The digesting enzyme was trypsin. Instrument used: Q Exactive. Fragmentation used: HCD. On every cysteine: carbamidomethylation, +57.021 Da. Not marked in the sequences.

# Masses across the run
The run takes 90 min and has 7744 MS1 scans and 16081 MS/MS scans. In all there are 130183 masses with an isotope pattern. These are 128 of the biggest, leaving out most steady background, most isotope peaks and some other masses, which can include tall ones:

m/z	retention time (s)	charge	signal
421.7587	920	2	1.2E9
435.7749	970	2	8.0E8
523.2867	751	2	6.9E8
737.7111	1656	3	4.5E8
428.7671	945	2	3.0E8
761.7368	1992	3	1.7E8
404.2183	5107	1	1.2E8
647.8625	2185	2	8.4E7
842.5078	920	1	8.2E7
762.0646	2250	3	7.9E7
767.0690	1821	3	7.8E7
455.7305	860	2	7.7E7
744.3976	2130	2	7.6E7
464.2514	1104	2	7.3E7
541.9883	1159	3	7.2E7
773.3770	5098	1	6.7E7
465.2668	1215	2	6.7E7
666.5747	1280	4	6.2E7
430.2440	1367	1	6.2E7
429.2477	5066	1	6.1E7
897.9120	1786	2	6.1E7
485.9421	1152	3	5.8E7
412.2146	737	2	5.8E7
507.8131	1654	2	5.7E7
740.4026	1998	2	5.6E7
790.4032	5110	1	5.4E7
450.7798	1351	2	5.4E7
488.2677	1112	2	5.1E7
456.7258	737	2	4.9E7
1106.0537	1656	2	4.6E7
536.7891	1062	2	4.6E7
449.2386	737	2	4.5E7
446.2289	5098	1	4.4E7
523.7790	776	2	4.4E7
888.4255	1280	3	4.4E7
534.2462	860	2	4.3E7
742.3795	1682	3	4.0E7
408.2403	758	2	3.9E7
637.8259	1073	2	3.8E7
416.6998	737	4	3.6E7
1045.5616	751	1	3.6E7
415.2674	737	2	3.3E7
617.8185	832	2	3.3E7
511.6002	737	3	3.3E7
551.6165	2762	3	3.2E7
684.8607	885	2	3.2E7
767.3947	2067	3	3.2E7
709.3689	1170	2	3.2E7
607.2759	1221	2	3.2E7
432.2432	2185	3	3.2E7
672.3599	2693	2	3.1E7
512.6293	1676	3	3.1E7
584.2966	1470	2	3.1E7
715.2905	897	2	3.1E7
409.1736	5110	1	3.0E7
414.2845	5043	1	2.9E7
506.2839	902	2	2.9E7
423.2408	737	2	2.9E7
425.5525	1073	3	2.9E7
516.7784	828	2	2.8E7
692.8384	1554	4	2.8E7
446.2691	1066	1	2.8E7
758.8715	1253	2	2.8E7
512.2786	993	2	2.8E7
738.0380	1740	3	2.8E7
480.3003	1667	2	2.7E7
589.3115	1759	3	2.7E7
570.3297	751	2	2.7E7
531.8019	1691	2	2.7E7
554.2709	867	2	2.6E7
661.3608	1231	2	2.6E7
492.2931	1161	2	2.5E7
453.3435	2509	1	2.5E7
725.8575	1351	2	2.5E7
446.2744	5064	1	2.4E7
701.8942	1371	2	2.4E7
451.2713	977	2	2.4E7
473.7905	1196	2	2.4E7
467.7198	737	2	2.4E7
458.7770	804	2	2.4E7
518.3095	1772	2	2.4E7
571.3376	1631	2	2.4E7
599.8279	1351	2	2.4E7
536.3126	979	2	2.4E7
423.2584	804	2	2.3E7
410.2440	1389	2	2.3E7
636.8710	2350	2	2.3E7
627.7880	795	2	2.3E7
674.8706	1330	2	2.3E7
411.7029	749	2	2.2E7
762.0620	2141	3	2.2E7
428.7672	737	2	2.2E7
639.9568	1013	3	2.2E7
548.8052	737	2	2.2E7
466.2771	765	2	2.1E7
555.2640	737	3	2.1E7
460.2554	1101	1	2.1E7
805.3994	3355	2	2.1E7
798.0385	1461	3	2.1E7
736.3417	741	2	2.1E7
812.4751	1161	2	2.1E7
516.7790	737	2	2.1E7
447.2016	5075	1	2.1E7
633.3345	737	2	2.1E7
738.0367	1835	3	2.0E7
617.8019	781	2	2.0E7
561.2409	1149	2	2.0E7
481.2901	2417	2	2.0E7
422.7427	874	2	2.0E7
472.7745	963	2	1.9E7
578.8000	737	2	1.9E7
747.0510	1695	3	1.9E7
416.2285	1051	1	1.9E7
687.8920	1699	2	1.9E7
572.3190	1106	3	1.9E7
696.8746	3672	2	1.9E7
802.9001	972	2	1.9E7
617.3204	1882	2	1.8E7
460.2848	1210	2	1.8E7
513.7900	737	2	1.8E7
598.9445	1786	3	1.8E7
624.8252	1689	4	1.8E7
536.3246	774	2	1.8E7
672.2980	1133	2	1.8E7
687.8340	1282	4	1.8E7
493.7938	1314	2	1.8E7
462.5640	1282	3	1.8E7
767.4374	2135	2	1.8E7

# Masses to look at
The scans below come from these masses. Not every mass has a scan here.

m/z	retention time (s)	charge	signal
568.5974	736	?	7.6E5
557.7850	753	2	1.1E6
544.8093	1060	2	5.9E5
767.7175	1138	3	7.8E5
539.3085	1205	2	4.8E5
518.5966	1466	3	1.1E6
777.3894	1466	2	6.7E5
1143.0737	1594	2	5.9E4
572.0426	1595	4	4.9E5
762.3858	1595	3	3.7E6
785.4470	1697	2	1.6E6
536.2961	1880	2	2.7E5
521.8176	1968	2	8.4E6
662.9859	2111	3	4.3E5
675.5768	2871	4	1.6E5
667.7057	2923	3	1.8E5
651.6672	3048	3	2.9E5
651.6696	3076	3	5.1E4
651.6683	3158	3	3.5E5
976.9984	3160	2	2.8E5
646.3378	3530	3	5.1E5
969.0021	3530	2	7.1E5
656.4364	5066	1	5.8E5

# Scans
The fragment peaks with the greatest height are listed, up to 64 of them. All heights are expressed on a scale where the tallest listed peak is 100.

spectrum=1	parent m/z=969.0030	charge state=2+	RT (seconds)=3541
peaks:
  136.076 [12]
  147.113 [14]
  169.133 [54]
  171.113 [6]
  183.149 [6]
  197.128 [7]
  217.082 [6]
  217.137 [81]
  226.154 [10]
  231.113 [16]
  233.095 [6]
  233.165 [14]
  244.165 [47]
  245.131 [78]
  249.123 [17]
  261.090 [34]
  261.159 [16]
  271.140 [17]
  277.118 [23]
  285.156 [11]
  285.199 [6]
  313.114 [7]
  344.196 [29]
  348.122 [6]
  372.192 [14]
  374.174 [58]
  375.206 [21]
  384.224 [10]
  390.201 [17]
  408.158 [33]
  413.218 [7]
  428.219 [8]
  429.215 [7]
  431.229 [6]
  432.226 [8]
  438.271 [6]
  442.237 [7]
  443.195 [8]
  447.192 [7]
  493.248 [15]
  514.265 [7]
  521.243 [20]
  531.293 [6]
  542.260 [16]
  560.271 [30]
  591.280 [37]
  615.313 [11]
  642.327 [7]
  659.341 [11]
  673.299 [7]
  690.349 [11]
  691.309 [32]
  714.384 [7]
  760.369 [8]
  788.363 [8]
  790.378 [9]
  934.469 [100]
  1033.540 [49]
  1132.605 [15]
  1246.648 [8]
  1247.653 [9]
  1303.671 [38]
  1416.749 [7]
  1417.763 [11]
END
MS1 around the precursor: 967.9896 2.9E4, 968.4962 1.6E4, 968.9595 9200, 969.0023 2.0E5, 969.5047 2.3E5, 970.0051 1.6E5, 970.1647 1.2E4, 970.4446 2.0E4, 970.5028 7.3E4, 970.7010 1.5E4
Annotated peaks:
147.113 y1+
244.165 y2+
375.206 y3+
591.280 y5+
690.349 y6+
934.469 y8+
1033.540 y9+
1132.605 y10+
1246.648 y11+
1303.671 y12+
1416.749 y13+
245.131 b2+
374.174 b3+
521.243 b4+
1247.653 b11+
226.154 y2-H2O+
615.313 y11-NH3++
788.363 b7-NH3+
217.137 a2+
493.248 a4+
169.133 int. VP-CO
171.113 int. LG
197.128 int. VP
217.082 int. SE
233.095 int. ME-CO
233.165 int. FL-CO
249.123 int. EF-CO
261.090 int. ME
261.159 int. FL
271.140 int. GNV
277.118 int. EF
285.156 int. LGN
344.196 int. VPF
348.122 int. SEM
372.192 int. EFL-H2O
384.224 int. LGNV
390.201 int. EFL
408.158 int. MEF
431.229 int. PFVS
432.226 int. FLGN
447.192 int. VSEM
560.271 int. PFVSE
691.309 int. PFVSEM
1417.763 y13+ isotope
Proposed peptides:
1. LMEFLGNVVPFVSEMPK, probability 0.99

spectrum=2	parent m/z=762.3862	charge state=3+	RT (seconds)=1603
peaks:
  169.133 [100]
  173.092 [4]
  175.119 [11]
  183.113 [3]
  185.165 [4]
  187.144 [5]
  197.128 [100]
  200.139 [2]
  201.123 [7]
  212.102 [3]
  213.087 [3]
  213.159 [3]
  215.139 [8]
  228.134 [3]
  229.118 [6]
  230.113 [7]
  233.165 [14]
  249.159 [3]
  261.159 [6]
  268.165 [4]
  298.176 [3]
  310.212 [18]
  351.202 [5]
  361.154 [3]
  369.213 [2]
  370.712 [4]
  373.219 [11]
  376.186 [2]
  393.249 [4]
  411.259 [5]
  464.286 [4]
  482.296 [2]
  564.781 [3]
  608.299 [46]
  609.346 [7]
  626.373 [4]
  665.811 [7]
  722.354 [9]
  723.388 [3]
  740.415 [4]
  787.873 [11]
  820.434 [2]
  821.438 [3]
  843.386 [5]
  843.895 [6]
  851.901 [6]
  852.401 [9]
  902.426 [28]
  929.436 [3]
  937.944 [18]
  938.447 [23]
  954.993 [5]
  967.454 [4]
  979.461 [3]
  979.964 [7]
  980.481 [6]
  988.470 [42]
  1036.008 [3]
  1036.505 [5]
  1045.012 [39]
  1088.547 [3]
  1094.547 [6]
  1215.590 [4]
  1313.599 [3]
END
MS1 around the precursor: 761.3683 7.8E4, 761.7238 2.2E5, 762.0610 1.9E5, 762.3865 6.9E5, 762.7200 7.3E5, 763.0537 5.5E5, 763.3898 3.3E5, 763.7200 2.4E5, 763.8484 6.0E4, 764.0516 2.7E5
Annotated peaks:
175.119 y1+
373.219 y3+
626.373 y5+
740.415 y6+
370.712 y6++
564.781 y9++
1215.590 y10+
608.299 y10++
665.811 y11++
722.354 y12++
787.873 y13++
851.901 y14++
902.426 y15++
937.944 y16++
988.470 y17++
1045.012 y18++
1094.547 y19++
197.128 b2+
310.212 b3+
411.259 b4+
482.296 b5+
609.346 y5-NH3+
723.388 y6-NH3+
1313.599 y11-NH3+
843.386 y14-NH3++
929.436 y16-NH3++
979.461 y17-H2O++
979.964 y17-NH3++
1036.008 y18-H2O++
1036.505 y18-NH3++
393.249 b4-H2O+
464.286 b5-H2O+
169.133 a2+
173.092 int. TA
185.165 int. VI-CO
187.144 int. IT-CO
201.123 int. LD-CO
212.102 int. NP
213.159 int. VI
215.139 int. IT
229.118 int. LD
230.113 int. TQ
361.154 int. TQM
843.895 y14-NH3++ isotope
852.401 y14++ isotope
938.447 y16++ isotope
Proposed peptides:
1. PVITATQMLDSMQENPRPTR, probability 0.99

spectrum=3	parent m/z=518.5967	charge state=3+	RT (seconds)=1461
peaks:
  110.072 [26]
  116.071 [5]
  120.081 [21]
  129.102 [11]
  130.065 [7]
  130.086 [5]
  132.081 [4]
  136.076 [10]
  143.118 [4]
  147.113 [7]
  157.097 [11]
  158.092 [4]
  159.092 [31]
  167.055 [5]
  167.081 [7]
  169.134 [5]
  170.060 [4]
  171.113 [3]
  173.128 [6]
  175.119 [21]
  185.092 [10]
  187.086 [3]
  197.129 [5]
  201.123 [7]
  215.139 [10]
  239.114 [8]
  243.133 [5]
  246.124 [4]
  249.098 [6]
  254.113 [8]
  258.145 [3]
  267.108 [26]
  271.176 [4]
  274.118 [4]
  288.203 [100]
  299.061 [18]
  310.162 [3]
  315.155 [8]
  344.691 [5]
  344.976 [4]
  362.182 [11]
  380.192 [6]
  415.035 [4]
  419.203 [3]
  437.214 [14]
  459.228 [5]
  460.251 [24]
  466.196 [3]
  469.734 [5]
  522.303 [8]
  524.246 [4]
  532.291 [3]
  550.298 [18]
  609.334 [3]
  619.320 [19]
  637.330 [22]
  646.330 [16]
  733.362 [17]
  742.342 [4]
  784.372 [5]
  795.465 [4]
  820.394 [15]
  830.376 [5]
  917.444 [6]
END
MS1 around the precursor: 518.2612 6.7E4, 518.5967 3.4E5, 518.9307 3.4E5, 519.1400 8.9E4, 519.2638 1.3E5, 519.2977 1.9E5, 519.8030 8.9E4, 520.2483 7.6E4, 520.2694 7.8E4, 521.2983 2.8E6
Annotated peaks:
175.119 y1+
288.203 y2+
460.251 y4+
646.330 y5+
733.362 y6+
820.394 y7+
917.444 y8+
459.228 y8++
267.108 b2+
380.192 b3+
437.214 b4+
550.298 b5+
637.330 b6+
158.092 y1-NH3+
271.176 y2-NH3+
315.155 y5-NH3++
249.098 b2-H2O+
362.182 b3-H2O+
419.203 b4-H2O+
532.291 b5-H2O+
619.320 b6-H2O+
310.162 b6-H2O++
239.114 a2+
522.303 a5+
609.334 a6+
143.118 int. LG-CO
157.097 int. SP-CO
167.081 int. SP-H2O
171.113 int. LG
173.128 int. LS-CO
185.092 int. SP
201.123 int. LS
215.139 int. EL-CO
243.133 int. EL
246.124 int. SW-CO
258.145 int. GLS
274.118 int. SW
110.072 imm(H)
159.092 imm(W)
Proposed peptides:
1. HELGLSPSSWGDIR, probability 0.99

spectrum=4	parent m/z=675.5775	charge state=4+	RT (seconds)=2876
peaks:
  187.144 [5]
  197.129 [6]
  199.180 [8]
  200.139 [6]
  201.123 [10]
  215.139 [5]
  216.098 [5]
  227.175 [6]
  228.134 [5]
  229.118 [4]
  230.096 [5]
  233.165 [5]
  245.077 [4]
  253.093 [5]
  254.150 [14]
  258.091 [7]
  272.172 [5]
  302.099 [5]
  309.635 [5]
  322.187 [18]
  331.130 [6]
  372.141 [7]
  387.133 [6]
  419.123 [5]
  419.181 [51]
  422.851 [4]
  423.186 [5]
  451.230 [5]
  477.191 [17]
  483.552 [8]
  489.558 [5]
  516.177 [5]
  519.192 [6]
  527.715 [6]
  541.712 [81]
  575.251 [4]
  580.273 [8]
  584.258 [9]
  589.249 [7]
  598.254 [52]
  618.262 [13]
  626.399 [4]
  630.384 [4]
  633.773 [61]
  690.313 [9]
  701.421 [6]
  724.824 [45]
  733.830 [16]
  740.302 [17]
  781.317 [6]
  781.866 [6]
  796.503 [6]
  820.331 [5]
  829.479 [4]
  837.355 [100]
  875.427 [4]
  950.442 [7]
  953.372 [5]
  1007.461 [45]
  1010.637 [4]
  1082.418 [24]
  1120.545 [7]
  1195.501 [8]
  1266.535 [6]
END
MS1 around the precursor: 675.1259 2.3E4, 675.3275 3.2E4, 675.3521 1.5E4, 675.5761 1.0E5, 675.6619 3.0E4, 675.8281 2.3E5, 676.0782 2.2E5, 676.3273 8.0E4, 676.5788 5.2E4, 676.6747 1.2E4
Annotated peaks:
322.187 y2+
451.230 y3+
580.273 y4+
740.302 y5+
837.355 y6+
419.181 y6++
950.442 y7+
1007.461 y8+
1120.545 y9+
253.093 b2+
519.192 b4+
618.262 b5+
309.635 b5++
953.372 b8+
477.191 b8++
1082.418 b9+
541.712 b9++
1195.501 b10+
598.254 b10++
1266.535 b11+
633.773 b11++
422.851 b11+++
690.313 b12++
733.830 b13++
489.558 b13+++
875.427 b16++
372.141 b3-H2O+
820.331 b7-H2O+
589.249 b10-H2O++
724.824 b13-H2O++
199.180 int. LL-CO
201.123 int. LS
227.175 int. LL
229.118 int. EV
230.096 int. PC-CO
245.077 int. DE
258.091 int. PC
302.099 int. GDE
387.133 int. PCE
419.123 int. CEE
516.177 int. PCEE
423.186 b11+++ isotope
Proposed peptides:
1. HDHEVYGDEIALSLLGLPCEEFR, probability 0.99

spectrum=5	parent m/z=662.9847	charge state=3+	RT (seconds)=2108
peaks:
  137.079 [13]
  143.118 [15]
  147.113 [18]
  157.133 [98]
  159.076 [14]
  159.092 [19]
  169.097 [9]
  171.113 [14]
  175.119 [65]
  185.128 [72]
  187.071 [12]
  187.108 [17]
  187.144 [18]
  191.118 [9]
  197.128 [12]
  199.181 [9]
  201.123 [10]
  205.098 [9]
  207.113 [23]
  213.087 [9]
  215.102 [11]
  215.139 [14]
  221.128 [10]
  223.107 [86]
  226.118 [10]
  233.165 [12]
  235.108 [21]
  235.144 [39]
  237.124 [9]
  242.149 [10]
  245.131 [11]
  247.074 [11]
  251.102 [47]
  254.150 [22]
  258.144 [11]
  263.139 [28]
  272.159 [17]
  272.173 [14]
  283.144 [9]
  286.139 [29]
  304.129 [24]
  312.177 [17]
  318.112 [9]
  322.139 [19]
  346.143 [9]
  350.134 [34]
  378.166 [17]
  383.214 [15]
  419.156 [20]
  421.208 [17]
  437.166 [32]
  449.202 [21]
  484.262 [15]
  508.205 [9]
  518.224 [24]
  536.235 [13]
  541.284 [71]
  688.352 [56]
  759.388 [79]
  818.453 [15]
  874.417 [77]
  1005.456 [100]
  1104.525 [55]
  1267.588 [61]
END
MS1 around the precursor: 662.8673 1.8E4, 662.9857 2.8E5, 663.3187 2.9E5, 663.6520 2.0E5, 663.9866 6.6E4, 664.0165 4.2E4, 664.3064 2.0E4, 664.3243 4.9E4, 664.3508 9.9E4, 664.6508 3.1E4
Annotated peaks:
175.119 y1+
312.177 y2+
383.214 y3+
484.262 y4+
541.284 y5+
688.352 y6+
759.388 y7+
874.417 y8+
1005.456 y9+
1104.525 y10+
1267.588 y11+
185.128 b2+
272.159 b3+
254.150 b3-H2O+
157.133 a2+
159.076 int. AS
187.071 int. AD
187.108 int. DV-CO
205.098 int. FG
207.113 int. YA-CO
215.102 int. DV
223.107 int. SY-CO
235.108 int. YA
235.144 int. VY-CO
247.074 int. MD
251.102 int. SY
263.139 int. VY
286.139 int. ADV
304.129 int. ASY-H2O
318.112 int. MDA
322.139 int. ASY
346.143 int. VMD
350.134 int. YAD
378.166 int. DVY
437.166 int. SYAD
449.202 int. YADV
Proposed peptides:
1. LASYADVYVMDAFGTAHR, probability 0.99

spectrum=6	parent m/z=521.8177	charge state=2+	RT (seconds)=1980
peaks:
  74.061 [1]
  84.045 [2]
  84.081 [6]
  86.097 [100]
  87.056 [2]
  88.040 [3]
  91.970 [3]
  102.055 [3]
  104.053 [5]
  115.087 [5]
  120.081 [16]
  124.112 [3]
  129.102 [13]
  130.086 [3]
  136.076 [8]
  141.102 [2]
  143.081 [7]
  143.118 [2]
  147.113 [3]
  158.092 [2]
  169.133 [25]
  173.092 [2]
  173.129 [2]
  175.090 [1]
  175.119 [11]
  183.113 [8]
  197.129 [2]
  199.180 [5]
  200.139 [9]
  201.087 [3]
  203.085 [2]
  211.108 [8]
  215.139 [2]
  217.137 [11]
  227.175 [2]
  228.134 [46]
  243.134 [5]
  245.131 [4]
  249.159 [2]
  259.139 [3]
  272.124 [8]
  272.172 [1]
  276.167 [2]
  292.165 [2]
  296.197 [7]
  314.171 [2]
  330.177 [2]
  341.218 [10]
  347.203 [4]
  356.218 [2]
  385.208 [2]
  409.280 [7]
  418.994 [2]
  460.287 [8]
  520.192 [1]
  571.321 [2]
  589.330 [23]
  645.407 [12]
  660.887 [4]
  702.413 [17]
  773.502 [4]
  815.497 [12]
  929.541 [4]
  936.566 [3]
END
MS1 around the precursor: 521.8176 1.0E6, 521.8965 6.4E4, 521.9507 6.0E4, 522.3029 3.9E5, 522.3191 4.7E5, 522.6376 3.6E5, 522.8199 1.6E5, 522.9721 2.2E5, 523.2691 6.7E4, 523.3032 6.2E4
Annotated peaks:
175.119 y1+
276.167 y2+
347.203 y3+
460.287 y4+
589.330 y5+
702.413 y6+
815.497 y7+
929.541 y8+
228.134 b2+
341.218 b3+
158.092 y1-NH3+
259.139 y2-NH3+
330.177 y3-NH3+
571.321 y5-H2O+
211.108 b2-NH3+
200.139 a2+
173.092 int. AT
199.180 int. LI-CO
215.139 int. IE-CO
227.175 int. LI
243.134 int. IE
314.171 int. ELA
356.218 int. LIE
74.061 imm(T)
84.045 imm(E-H2O)
86.097 imm(L/I)
87.056 imm(N)
102.055 imm(E)
Proposed peptides:
1. INLIELATR, probability 0.99

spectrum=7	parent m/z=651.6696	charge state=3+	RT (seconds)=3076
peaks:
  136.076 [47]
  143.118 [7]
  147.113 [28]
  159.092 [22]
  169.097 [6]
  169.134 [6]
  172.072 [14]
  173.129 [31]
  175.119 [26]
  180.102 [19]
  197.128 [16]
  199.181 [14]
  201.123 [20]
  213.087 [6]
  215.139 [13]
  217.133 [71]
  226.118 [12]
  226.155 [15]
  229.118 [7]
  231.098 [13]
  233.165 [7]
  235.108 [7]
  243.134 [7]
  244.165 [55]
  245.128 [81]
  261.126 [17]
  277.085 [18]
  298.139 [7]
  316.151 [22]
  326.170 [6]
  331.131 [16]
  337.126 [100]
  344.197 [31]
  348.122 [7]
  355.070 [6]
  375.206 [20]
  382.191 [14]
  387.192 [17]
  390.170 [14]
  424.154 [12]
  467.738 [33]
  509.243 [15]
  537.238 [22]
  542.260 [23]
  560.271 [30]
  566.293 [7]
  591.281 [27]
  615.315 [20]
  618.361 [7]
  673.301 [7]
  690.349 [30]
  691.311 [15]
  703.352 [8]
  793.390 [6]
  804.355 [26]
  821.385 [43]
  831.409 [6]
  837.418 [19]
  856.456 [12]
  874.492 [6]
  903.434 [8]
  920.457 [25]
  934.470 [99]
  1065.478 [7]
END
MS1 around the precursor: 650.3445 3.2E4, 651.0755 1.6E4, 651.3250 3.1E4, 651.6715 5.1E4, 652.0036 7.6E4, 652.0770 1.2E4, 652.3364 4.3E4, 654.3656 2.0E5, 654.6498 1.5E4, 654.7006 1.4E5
Relative to scan 1, the neutral mass is about 16.00 Da heavier. The peaks in common include scan 1's y1+, y2+, y3+, y5+, y6+ and y8+. Shifted by that mass: that scan's b2+ to 261.126, b3+ to 390.170, b4+ to 537.238.
Annotated peaks:
147.113 y1+
244.165 y2+
375.206 y3+
591.281 y5+
690.349 y6+
837.418 y7+
934.470 y8+
467.738 y8++
261.126 b2+
390.170 b3+
537.238 b4+
821.385 b7+
920.457 b8+
226.155 y2-H2O+
615.315 y11-NH3++
197.128 b2-CH4SO+
326.170 b3-CH4SO+
804.355 b7-NH3+
856.456 b8-CH4SO+
903.434 b8-NH3+
509.243 a4+
793.390 a7+
298.139 int. VSE-H2O
316.151 int. VSE
344.197 int. VPF
348.122 int. SEM
424.154 int. M(ox)EF
560.271 int. PFVSE
691.311 int. PFVSEM
Proposed peptides:
1. LM(ox)EFLGNVVPFVSEMPK, probability 0.99
Probably mixed in: MLHPFMPFITEELWQHIYDR [z=4] - y1+ 175.119, b3+ 382.191, y4+ 566.293, y5+ 703.352, y6+ 831.409

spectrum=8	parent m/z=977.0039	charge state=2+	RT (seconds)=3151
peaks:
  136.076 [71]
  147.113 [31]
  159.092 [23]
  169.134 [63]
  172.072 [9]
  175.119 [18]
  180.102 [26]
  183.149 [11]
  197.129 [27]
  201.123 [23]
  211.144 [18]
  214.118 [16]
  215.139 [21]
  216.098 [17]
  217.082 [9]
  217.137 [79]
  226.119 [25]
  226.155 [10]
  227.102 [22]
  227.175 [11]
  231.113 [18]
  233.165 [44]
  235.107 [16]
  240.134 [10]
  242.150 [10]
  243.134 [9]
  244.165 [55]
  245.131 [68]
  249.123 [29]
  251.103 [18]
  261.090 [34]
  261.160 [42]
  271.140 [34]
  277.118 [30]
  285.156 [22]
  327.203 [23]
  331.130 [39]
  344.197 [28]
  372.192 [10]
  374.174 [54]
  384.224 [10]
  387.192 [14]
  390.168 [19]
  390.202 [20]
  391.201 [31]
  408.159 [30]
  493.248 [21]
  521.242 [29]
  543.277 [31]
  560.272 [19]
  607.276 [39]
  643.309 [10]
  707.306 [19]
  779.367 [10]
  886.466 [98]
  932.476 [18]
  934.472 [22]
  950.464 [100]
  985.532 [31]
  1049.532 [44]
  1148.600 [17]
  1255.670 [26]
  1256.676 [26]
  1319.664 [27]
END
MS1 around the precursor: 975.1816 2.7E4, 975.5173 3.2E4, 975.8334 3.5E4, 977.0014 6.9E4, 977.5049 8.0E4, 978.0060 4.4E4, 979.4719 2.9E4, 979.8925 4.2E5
Against scan 1, this peptide measures about 16.00 Da heavier. Recurring here: that scan's b2+, b3+, b4+, y1+ and y2+. Moved by the same mass: that scan's y3+ to 391.201, y5+ to 607.276, y8+ to 950.464, y9+ to 1049.532, y10+ to 1148.600.
Annotated peaks:
147.113 y1+
244.165 y2+
391.201 y3+
607.276 y5+
950.464 y8+
1049.532 y9+
1148.600 y10+
1319.664 y12+
245.131 b2+
374.174 b3+
521.242 b4+
226.155 y2-H2O+
327.203 y3-CH4SO+
543.277 y5-CH4SO+
886.466 y8-CH4SO+
985.532 y9-CH4SO+
1255.670 y12-CH4SO+
217.137 a2+
493.248 a4+
271.140 int. GNV
285.156 int. LGN
344.197 int. VPF
372.192 int. EFL-H2O
384.224 int. LGNV
390.202 int. EFL
408.159 int. MEF
560.272 int. PFVSE
707.306 int. PFVSEM(ox)
1256.676 y12-CH4SO+ isotope
Proposed peptides:
1. LMEFLGNVVPFVSEM(ox)PK, probability 0.99

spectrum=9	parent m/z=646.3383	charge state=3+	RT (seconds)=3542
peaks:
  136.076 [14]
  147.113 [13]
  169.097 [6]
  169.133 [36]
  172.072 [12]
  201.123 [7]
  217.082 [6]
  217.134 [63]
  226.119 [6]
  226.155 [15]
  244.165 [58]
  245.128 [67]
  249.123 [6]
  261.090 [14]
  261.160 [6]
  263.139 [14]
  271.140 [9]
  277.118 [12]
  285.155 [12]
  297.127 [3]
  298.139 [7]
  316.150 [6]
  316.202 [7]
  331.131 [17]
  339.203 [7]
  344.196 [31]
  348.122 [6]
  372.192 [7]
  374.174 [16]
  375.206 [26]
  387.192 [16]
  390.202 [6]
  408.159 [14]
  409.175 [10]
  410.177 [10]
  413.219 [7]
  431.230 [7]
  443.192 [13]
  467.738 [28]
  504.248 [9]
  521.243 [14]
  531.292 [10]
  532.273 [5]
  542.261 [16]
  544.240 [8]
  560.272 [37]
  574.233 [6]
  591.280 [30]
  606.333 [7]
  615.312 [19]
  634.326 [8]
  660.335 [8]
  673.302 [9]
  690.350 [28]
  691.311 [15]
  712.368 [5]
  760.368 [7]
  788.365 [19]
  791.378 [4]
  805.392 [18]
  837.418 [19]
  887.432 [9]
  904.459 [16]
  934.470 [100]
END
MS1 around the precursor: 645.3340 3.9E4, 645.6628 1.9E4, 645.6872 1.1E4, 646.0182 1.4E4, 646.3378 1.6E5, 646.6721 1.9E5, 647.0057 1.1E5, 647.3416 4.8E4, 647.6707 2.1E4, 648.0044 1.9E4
The same neutral mass as scan 1, at another charge and at about the same time. The peaks in common include scan 1's b3+, b4+, y1+, y2+, y3+, y5+, y6+ and y8+.
Annotated peaks:
147.113 y1+
244.165 y2+
375.206 y3+
504.248 y4+
591.280 y5+
690.350 y6+
837.418 y7+
934.470 y8+
467.738 y8++
245.128 b2+
374.174 b3+
521.243 b4+
634.326 b5+
805.392 b7+
904.459 b8+
226.155 y2-H2O+
615.312 y11-NH3++
788.365 b7-NH3+
887.432 b8-NH3+
217.134 a2+
606.333 a5+
172.072 int. GN
217.082 int. SE
249.123 int. EF-CO
261.090 int. ME
261.160 int. FL
271.140 int. GNV
277.118 int. EF
285.155 int. LGN
298.139 int. VSE-H2O
316.150 int. VSE
344.196 int. VPF
348.122 int. SEM
372.192 int. EFL-H2O
390.202 int. EFL
408.159 int. MEF
431.230 int. PFVS
560.272 int. PFVSE
691.311 int. PFVSEM
Proposed peptides:
1. LMEFLGNVVPFVSEMPK, probability 0.99

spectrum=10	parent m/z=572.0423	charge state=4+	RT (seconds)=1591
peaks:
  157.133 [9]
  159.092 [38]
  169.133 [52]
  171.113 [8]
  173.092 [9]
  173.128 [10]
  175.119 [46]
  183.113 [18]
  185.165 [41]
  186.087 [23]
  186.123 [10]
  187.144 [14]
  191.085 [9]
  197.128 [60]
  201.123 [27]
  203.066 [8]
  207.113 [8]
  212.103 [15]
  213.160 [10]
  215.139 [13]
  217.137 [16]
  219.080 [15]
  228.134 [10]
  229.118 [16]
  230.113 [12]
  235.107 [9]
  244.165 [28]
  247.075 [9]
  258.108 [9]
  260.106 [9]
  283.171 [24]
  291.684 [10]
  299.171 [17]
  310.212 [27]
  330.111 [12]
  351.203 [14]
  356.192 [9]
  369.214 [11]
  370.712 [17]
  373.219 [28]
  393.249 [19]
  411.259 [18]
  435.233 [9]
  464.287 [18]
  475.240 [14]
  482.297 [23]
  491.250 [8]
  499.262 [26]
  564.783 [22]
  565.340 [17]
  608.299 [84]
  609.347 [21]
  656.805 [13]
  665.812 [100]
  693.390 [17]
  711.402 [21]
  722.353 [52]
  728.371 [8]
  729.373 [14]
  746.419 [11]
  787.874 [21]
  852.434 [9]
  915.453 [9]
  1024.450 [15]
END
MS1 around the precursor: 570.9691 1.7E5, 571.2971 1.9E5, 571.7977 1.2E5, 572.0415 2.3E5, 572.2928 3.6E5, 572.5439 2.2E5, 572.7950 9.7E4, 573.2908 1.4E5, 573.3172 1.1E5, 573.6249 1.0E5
Same neutral mass as scan 2, at another charge and at about the same time. Recurring here: scan 2's y1+, y3+, y6++, y9++, y10++, y11++, y12++ and y13++.
Annotated peaks:
175.119 y1+
373.219 y3+
370.712 y6++
435.233 y7++
499.262 y8++
564.783 y9++
608.299 y10++
665.812 y11++
722.353 y12++
787.874 y13++
197.128 b2+
310.212 b3+
411.259 b4+
482.297 b5+
711.402 b7+
356.192 y3-NH3+
609.347 y5-NH3+
852.434 y7-NH3+
656.805 y11-H2O++
393.249 b4-H2O+
464.287 b5-H2O+
693.390 b7-H2O+
169.133 a2+
173.092 int. TA
185.165 int. VI-CO
187.144 int. IT-CO
191.085 int. SM-CO
201.123 int. LD-CO
203.066 int. DS
212.103 int. NP
213.160 int. VI
215.139 int. IT
219.080 int. SM
229.118 int. LD
230.113 int. TQ
258.108 int. QE
260.106 int. QM
Proposed peptides:
1. PVITATQMLDSMQENPRPTR, probability 0.99

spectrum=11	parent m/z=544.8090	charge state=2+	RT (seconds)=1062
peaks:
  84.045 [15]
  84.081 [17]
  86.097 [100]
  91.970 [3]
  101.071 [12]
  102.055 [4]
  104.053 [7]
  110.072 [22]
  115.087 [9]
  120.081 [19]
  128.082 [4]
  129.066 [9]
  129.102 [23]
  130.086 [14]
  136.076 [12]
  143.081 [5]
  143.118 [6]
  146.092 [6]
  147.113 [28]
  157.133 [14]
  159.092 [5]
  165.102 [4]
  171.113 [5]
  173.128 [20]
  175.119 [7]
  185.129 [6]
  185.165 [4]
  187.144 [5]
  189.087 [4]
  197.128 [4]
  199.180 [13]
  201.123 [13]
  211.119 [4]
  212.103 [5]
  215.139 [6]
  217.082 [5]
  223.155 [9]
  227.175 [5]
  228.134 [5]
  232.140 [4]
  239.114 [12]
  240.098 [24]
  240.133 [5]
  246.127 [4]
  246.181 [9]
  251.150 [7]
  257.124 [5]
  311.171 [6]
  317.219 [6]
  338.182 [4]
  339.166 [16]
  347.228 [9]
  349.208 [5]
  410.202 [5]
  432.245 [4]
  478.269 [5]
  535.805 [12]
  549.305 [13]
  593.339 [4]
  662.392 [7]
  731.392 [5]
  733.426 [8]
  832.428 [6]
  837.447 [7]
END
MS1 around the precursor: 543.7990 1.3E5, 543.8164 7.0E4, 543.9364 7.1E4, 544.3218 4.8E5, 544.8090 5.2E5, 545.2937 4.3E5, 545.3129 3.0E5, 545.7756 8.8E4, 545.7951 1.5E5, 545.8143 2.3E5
Annotated peaks:
147.113 y1+
246.181 y2+
347.228 y3+
478.269 y4+
549.305 y5+
662.392 y6+
733.426 y7+
257.124 b2+
129.102 y1-H2O+
130.086 y1-NH3+
239.114 b2-H2O+
240.098 b2-NH3+
338.182 b3-H2O+
339.166 b3-NH3+
410.202 b4-NH3+
593.339 b6-H2O+
101.071 a1+
535.805 parent-H2O++
143.118 int. VA-CO
157.133 int. AL-CO
171.113 int. VA
173.128 int. TV-CO
185.129 int. AL
201.123 int. TV
228.134 int. QV
84.045 imm(Q-NH3)
84.081 imm(K-NH3)
86.097 imm(L/I)
104.053 imm(M)
Proposed peptides:
1. QQVALAMTVK, probability 0.99

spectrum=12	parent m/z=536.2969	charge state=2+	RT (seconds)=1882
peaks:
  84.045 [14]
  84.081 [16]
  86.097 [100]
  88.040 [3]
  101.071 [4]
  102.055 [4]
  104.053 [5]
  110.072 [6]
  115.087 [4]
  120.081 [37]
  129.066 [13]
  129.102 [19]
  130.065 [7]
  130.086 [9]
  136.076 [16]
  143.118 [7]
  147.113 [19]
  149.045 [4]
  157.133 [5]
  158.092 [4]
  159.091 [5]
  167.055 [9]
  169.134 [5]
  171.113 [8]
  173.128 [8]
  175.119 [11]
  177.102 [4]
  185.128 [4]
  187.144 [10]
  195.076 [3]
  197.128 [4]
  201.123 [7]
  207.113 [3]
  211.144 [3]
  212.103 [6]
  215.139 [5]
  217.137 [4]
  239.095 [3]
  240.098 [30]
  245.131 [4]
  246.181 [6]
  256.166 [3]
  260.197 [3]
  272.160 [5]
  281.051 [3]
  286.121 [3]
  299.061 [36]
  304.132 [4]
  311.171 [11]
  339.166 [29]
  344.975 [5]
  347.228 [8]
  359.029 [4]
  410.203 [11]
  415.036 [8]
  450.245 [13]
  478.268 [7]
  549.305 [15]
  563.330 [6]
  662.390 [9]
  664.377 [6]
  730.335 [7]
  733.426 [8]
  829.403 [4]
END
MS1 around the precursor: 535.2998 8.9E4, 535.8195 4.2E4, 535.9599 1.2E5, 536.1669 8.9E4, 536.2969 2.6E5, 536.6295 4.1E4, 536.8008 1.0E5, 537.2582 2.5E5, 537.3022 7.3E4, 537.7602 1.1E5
Compared with scan 11, the neutral mass is about 17.02 Da lighter. Recurring here: that scan's y1+, y2+, y3+, y4+, y5+, y6+ and y7+. Shifted by that mass: that scan's b2+ to 240.098.
Annotated peaks:
147.113 y1+
246.181 y2+
347.228 y3+
478.268 y4+
549.305 y5+
662.390 y6+
733.426 y7+
240.098 b2+
339.166 b3+
410.203 b4+
129.102 y1-H2O+
130.086 y1-NH3+
84.045 a1+
212.103 a2+
311.171 a3+
143.118 int. VA-CO
157.133 int. AL-CO
171.113 int. VA
173.128 int. TV-CO
185.128 int. AL
201.123 int. TV
256.166 int. ALA
286.121 int. AMT-H2O
304.132 int. AMT
84.081 imm(K-NH3)
86.097 imm(L/I)
101.071 imm(Q)
104.053 imm(M)
Proposed peptides:
1. (pyro)-QQVALAMTVK, probability 0.99

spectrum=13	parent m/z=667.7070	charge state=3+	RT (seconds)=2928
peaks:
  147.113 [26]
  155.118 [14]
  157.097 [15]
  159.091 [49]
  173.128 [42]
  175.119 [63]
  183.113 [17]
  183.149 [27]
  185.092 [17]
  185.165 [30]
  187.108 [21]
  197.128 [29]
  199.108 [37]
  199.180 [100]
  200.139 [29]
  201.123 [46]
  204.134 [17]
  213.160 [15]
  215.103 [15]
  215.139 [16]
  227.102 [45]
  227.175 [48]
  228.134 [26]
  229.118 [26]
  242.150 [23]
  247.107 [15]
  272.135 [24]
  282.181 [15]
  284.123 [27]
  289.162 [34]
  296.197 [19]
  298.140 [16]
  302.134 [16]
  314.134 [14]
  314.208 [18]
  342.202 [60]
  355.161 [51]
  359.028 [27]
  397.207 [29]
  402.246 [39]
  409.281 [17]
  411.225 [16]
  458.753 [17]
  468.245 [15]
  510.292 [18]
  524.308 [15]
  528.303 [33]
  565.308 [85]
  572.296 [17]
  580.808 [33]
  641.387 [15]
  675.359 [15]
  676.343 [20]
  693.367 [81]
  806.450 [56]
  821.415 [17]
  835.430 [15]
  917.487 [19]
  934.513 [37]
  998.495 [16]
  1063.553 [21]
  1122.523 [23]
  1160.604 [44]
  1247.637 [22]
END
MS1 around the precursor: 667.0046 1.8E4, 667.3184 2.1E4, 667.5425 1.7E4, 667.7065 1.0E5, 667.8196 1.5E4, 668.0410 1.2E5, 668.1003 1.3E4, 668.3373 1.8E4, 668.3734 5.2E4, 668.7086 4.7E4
Annotated peaks:
175.119 y1+
289.162 y2+
402.246 y3+
565.308 y4+
693.367 y5+
806.450 y6+
934.513 y7+
1063.553 y8+
1160.604 y9+
580.808 y9++
1247.637 y10+
227.175 b2+
342.202 b3+
528.303 b5+
641.387 b6+
272.135 y2-NH3+
676.343 y5-NH3+
917.487 y7-NH3+
572.296 y9-NH3++
510.292 b5-H2O+
199.180 a2+
314.208 a3+
157.097 int. SP-CO
173.128 int. SL-CO
183.113 int. SL-H2O
185.092 int. SP
187.108 int. VS
199.108 int. PE-CO
200.139 int. LN-CO
201.123 int. SL
215.103 int. DV
227.102 int. PE
228.134 int. LN
229.118 int. ID
242.150 int. QL
284.123 int. DVS-H2O
302.134 int. DVS
314.134 int. SPE
355.161 int. PEQ
468.245 int. PEQL
Proposed peptides:
1. LIDVSLLSPEQLQYLNR, probability 0.99

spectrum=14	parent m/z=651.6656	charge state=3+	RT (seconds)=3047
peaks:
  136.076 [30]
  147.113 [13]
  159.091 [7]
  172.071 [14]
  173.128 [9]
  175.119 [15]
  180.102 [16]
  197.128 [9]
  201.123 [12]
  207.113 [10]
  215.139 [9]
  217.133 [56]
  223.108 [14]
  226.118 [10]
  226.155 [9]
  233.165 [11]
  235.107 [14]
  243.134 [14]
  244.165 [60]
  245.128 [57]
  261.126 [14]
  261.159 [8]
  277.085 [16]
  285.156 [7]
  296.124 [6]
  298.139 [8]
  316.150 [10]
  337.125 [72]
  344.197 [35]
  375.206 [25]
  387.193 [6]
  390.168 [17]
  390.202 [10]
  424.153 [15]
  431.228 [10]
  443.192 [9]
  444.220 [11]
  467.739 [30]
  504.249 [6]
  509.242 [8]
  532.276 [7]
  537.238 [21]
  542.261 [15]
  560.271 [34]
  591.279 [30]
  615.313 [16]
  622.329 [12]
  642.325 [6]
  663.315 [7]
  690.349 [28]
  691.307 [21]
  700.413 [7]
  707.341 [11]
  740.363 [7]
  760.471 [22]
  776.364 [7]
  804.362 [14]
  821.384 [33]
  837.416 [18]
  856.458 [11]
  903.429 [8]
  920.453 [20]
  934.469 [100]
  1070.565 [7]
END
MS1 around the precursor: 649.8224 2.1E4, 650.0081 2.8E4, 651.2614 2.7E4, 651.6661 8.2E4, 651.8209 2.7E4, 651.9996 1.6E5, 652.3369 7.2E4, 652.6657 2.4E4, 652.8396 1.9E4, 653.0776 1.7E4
The same precursor as scan 7 and at about the same time. Recurring here: that scan's y1+, y2+, y3+, y5+, y6+, y7+, y8+ and y8++.
Annotated peaks:
147.113 y1+
244.165 y2+
375.206 y3+
504.249 y4+
591.279 y5+
690.349 y6+
837.416 y7+
934.469 y8+
467.739 y8++
261.126 b2+
390.168 b3+
537.238 b4+
707.341 b6+
821.384 b7+
920.453 b8+
226.155 y2-H2O+
615.313 y11-NH3++
197.128 b2-CH4SO+
804.362 b7-NH3+
856.458 b8-CH4SO+
903.429 b8-NH3+
509.242 a4+
285.156 int. LGN
298.139 int. VSE-H2O
316.150 int. VSE
344.197 int. VPF
390.202 int. EFL
424.153 int. M(ox)EF
431.228 int. PFVS
560.271 int. PFVSE
691.307 int. PFVSEM
Proposed peptides:
1. LM(ox)EFLGNVVPFVSEMPK, probability 0.99

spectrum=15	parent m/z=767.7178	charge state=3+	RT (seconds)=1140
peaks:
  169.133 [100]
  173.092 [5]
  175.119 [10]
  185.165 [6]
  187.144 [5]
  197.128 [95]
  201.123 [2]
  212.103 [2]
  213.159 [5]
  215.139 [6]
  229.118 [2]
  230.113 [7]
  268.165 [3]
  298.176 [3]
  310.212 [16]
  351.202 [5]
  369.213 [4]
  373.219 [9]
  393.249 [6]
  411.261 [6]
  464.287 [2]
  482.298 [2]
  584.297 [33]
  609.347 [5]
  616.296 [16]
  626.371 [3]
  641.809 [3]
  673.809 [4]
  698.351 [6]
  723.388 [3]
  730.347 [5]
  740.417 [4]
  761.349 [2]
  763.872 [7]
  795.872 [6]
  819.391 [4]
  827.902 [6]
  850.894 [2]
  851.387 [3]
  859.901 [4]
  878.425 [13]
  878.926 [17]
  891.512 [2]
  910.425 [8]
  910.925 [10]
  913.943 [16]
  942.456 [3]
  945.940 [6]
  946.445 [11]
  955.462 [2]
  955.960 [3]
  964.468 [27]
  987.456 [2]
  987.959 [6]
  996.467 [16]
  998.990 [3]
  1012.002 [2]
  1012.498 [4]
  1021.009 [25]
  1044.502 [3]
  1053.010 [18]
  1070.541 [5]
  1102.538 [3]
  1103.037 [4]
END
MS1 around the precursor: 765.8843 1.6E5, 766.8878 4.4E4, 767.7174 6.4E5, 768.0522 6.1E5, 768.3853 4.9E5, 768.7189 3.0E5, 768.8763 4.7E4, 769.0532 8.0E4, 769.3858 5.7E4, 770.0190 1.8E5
Against scan 10, this peptide measures about 15.99 Da heavier. Shared peaks include that scan's b2+, b3+, b4+, b5+, y1+ and y3+. Moved by the same mass, divided by the ion's charge: scan 10's y10++ to 616.296, y11++ to 673.809, y12++ to 730.347, y13++ to 795.872.
Annotated peaks:
175.119 y1+
373.219 y3+
626.371 y5+
740.417 y6+
616.296 y10++
673.809 y11++
730.347 y12++
795.872 y13++
859.901 y14++
910.425 y15++
945.940 y16++
996.467 y17++
1053.010 y18++
1102.538 y19++
197.128 b2+
310.212 b3+
411.261 b4+
482.298 b5+
609.347 y5-NH3+
723.388 y6-NH3+
584.297 y10-CH4SO++
641.809 y11-CH4SO++
698.351 y12-CH4SO++
763.872 y13-CH4SO++
827.902 y14-CH4SO++
850.894 y14-H2O++
851.387 y14-NH3++
878.425 y15-CH4SO++
913.943 y16-CH4SO++
964.468 y17-CH4SO++
987.456 y17-H2O++
987.959 y17-NH3++
1021.009 y18-CH4SO++
1044.502 y18-NH3++
1070.541 y19-CH4SO++
393.249 b4-H2O+
464.287 b5-H2O+
955.960 b17-H2O++
169.133 a2+
173.092 int. TA
185.165 int. VI-CO
187.144 int. IT-CO
201.123 int. LD-CO
212.103 int. NP
213.159 int. VI
215.139 int. IT
229.118 int. LD
230.113 int. TQ
878.926 y15-CH4SO++ isotope
910.925 y15++ isotope
946.445 y16++ isotope
1103.037 y19++ isotope
Proposed peptides:
1. PVITATQMLDSM(ox)QENPRPTR, probability 0.99

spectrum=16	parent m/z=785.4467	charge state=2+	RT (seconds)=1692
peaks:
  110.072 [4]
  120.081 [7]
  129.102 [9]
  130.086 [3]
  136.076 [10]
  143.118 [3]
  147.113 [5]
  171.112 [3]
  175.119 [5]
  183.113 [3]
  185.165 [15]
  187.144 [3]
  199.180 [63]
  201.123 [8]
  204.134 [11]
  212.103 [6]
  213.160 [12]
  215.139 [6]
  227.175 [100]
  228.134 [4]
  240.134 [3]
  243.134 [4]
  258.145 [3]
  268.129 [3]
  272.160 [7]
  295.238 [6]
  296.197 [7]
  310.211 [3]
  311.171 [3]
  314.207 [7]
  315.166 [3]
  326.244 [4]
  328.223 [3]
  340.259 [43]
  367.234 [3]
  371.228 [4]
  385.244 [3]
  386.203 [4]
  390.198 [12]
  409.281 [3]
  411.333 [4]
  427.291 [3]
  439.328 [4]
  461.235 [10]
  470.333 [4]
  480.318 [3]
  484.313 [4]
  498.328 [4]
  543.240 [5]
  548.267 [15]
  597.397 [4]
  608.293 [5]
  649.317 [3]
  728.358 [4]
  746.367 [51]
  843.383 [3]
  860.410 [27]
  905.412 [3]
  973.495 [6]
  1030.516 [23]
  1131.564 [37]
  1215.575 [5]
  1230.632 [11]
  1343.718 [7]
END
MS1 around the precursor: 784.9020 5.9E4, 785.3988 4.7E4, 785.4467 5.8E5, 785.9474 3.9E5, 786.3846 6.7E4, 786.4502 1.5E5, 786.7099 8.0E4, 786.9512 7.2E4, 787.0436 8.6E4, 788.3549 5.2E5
Annotated peaks:
147.113 y1+
204.134 y2+
390.198 y4+
461.235 y5+
548.267 y6+
649.317 y7+
746.367 y8+
860.410 y9+
973.495 y10+
1030.516 y11+
1131.564 y12+
1230.632 y13+
1343.718 y14+
227.175 b2+
340.259 b3+
439.328 b4+
597.397 b6+
129.102 y1-H2O+
130.086 y1-NH3+
315.166 y3-H2O+
728.358 y8-H2O+
843.383 y9-NH3+
199.180 a2+
411.333 a4+
143.118 int. GI-CO
171.112 int. GI
183.113 int. VT-H2O
185.165 int. LV-CO
201.123 int. VT
212.103 int. NP
213.160 int. LV
228.134 int. IN
240.134 int. VTG-H2O
258.145 int. VTG
272.160 int. TGI
296.197 int. LVT-H2O
314.207 int. LVT
326.244 int. ILV
371.228 int. LVTG
386.203 int. TGIN
427.291 int. ILVT
543.240 int. PTSAGE
Proposed peptides:
1. LILVTGINPTSAGEGK, probability 0.99

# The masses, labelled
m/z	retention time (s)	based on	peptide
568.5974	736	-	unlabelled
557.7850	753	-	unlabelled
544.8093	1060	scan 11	QQVALAMTVK
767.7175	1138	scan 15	PVITATQMLDSM(ox)QENPRPTR
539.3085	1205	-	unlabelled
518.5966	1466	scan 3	HELGLSPSSWGDIR
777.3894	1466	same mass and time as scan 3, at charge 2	HELGLSPSSWGDIR
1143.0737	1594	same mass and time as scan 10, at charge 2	PVITATQMLDSMQENPRPTR
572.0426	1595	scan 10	PVITATQMLDSMQENPRPTR
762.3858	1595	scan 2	PVITATQMLDSMQENPRPTR
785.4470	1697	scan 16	LILVTGINPTSAGEGK
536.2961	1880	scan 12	(pyro)-QQVALAMTVK
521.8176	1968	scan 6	INLIELATR
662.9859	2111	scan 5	LASYADVYVMDAFGTAHR
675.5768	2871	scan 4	HDHEVYGDEIALSLLGLPCEEFR
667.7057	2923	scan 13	LIDVSLLSPEQLQYLNR
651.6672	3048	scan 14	LM(ox)EFLGNVVPFVSEMPK
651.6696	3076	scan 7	LM(ox)EFLGNVVPFVSEMPK
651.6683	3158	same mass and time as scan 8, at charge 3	LMEFLGNVVPFVSEM(ox)PK
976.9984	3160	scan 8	LMEFLGNVVPFVSEM(ox)PK
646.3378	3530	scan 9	LMEFLGNVVPFVSEMPK
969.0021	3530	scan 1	LMEFLGNVVPFVSEMPK
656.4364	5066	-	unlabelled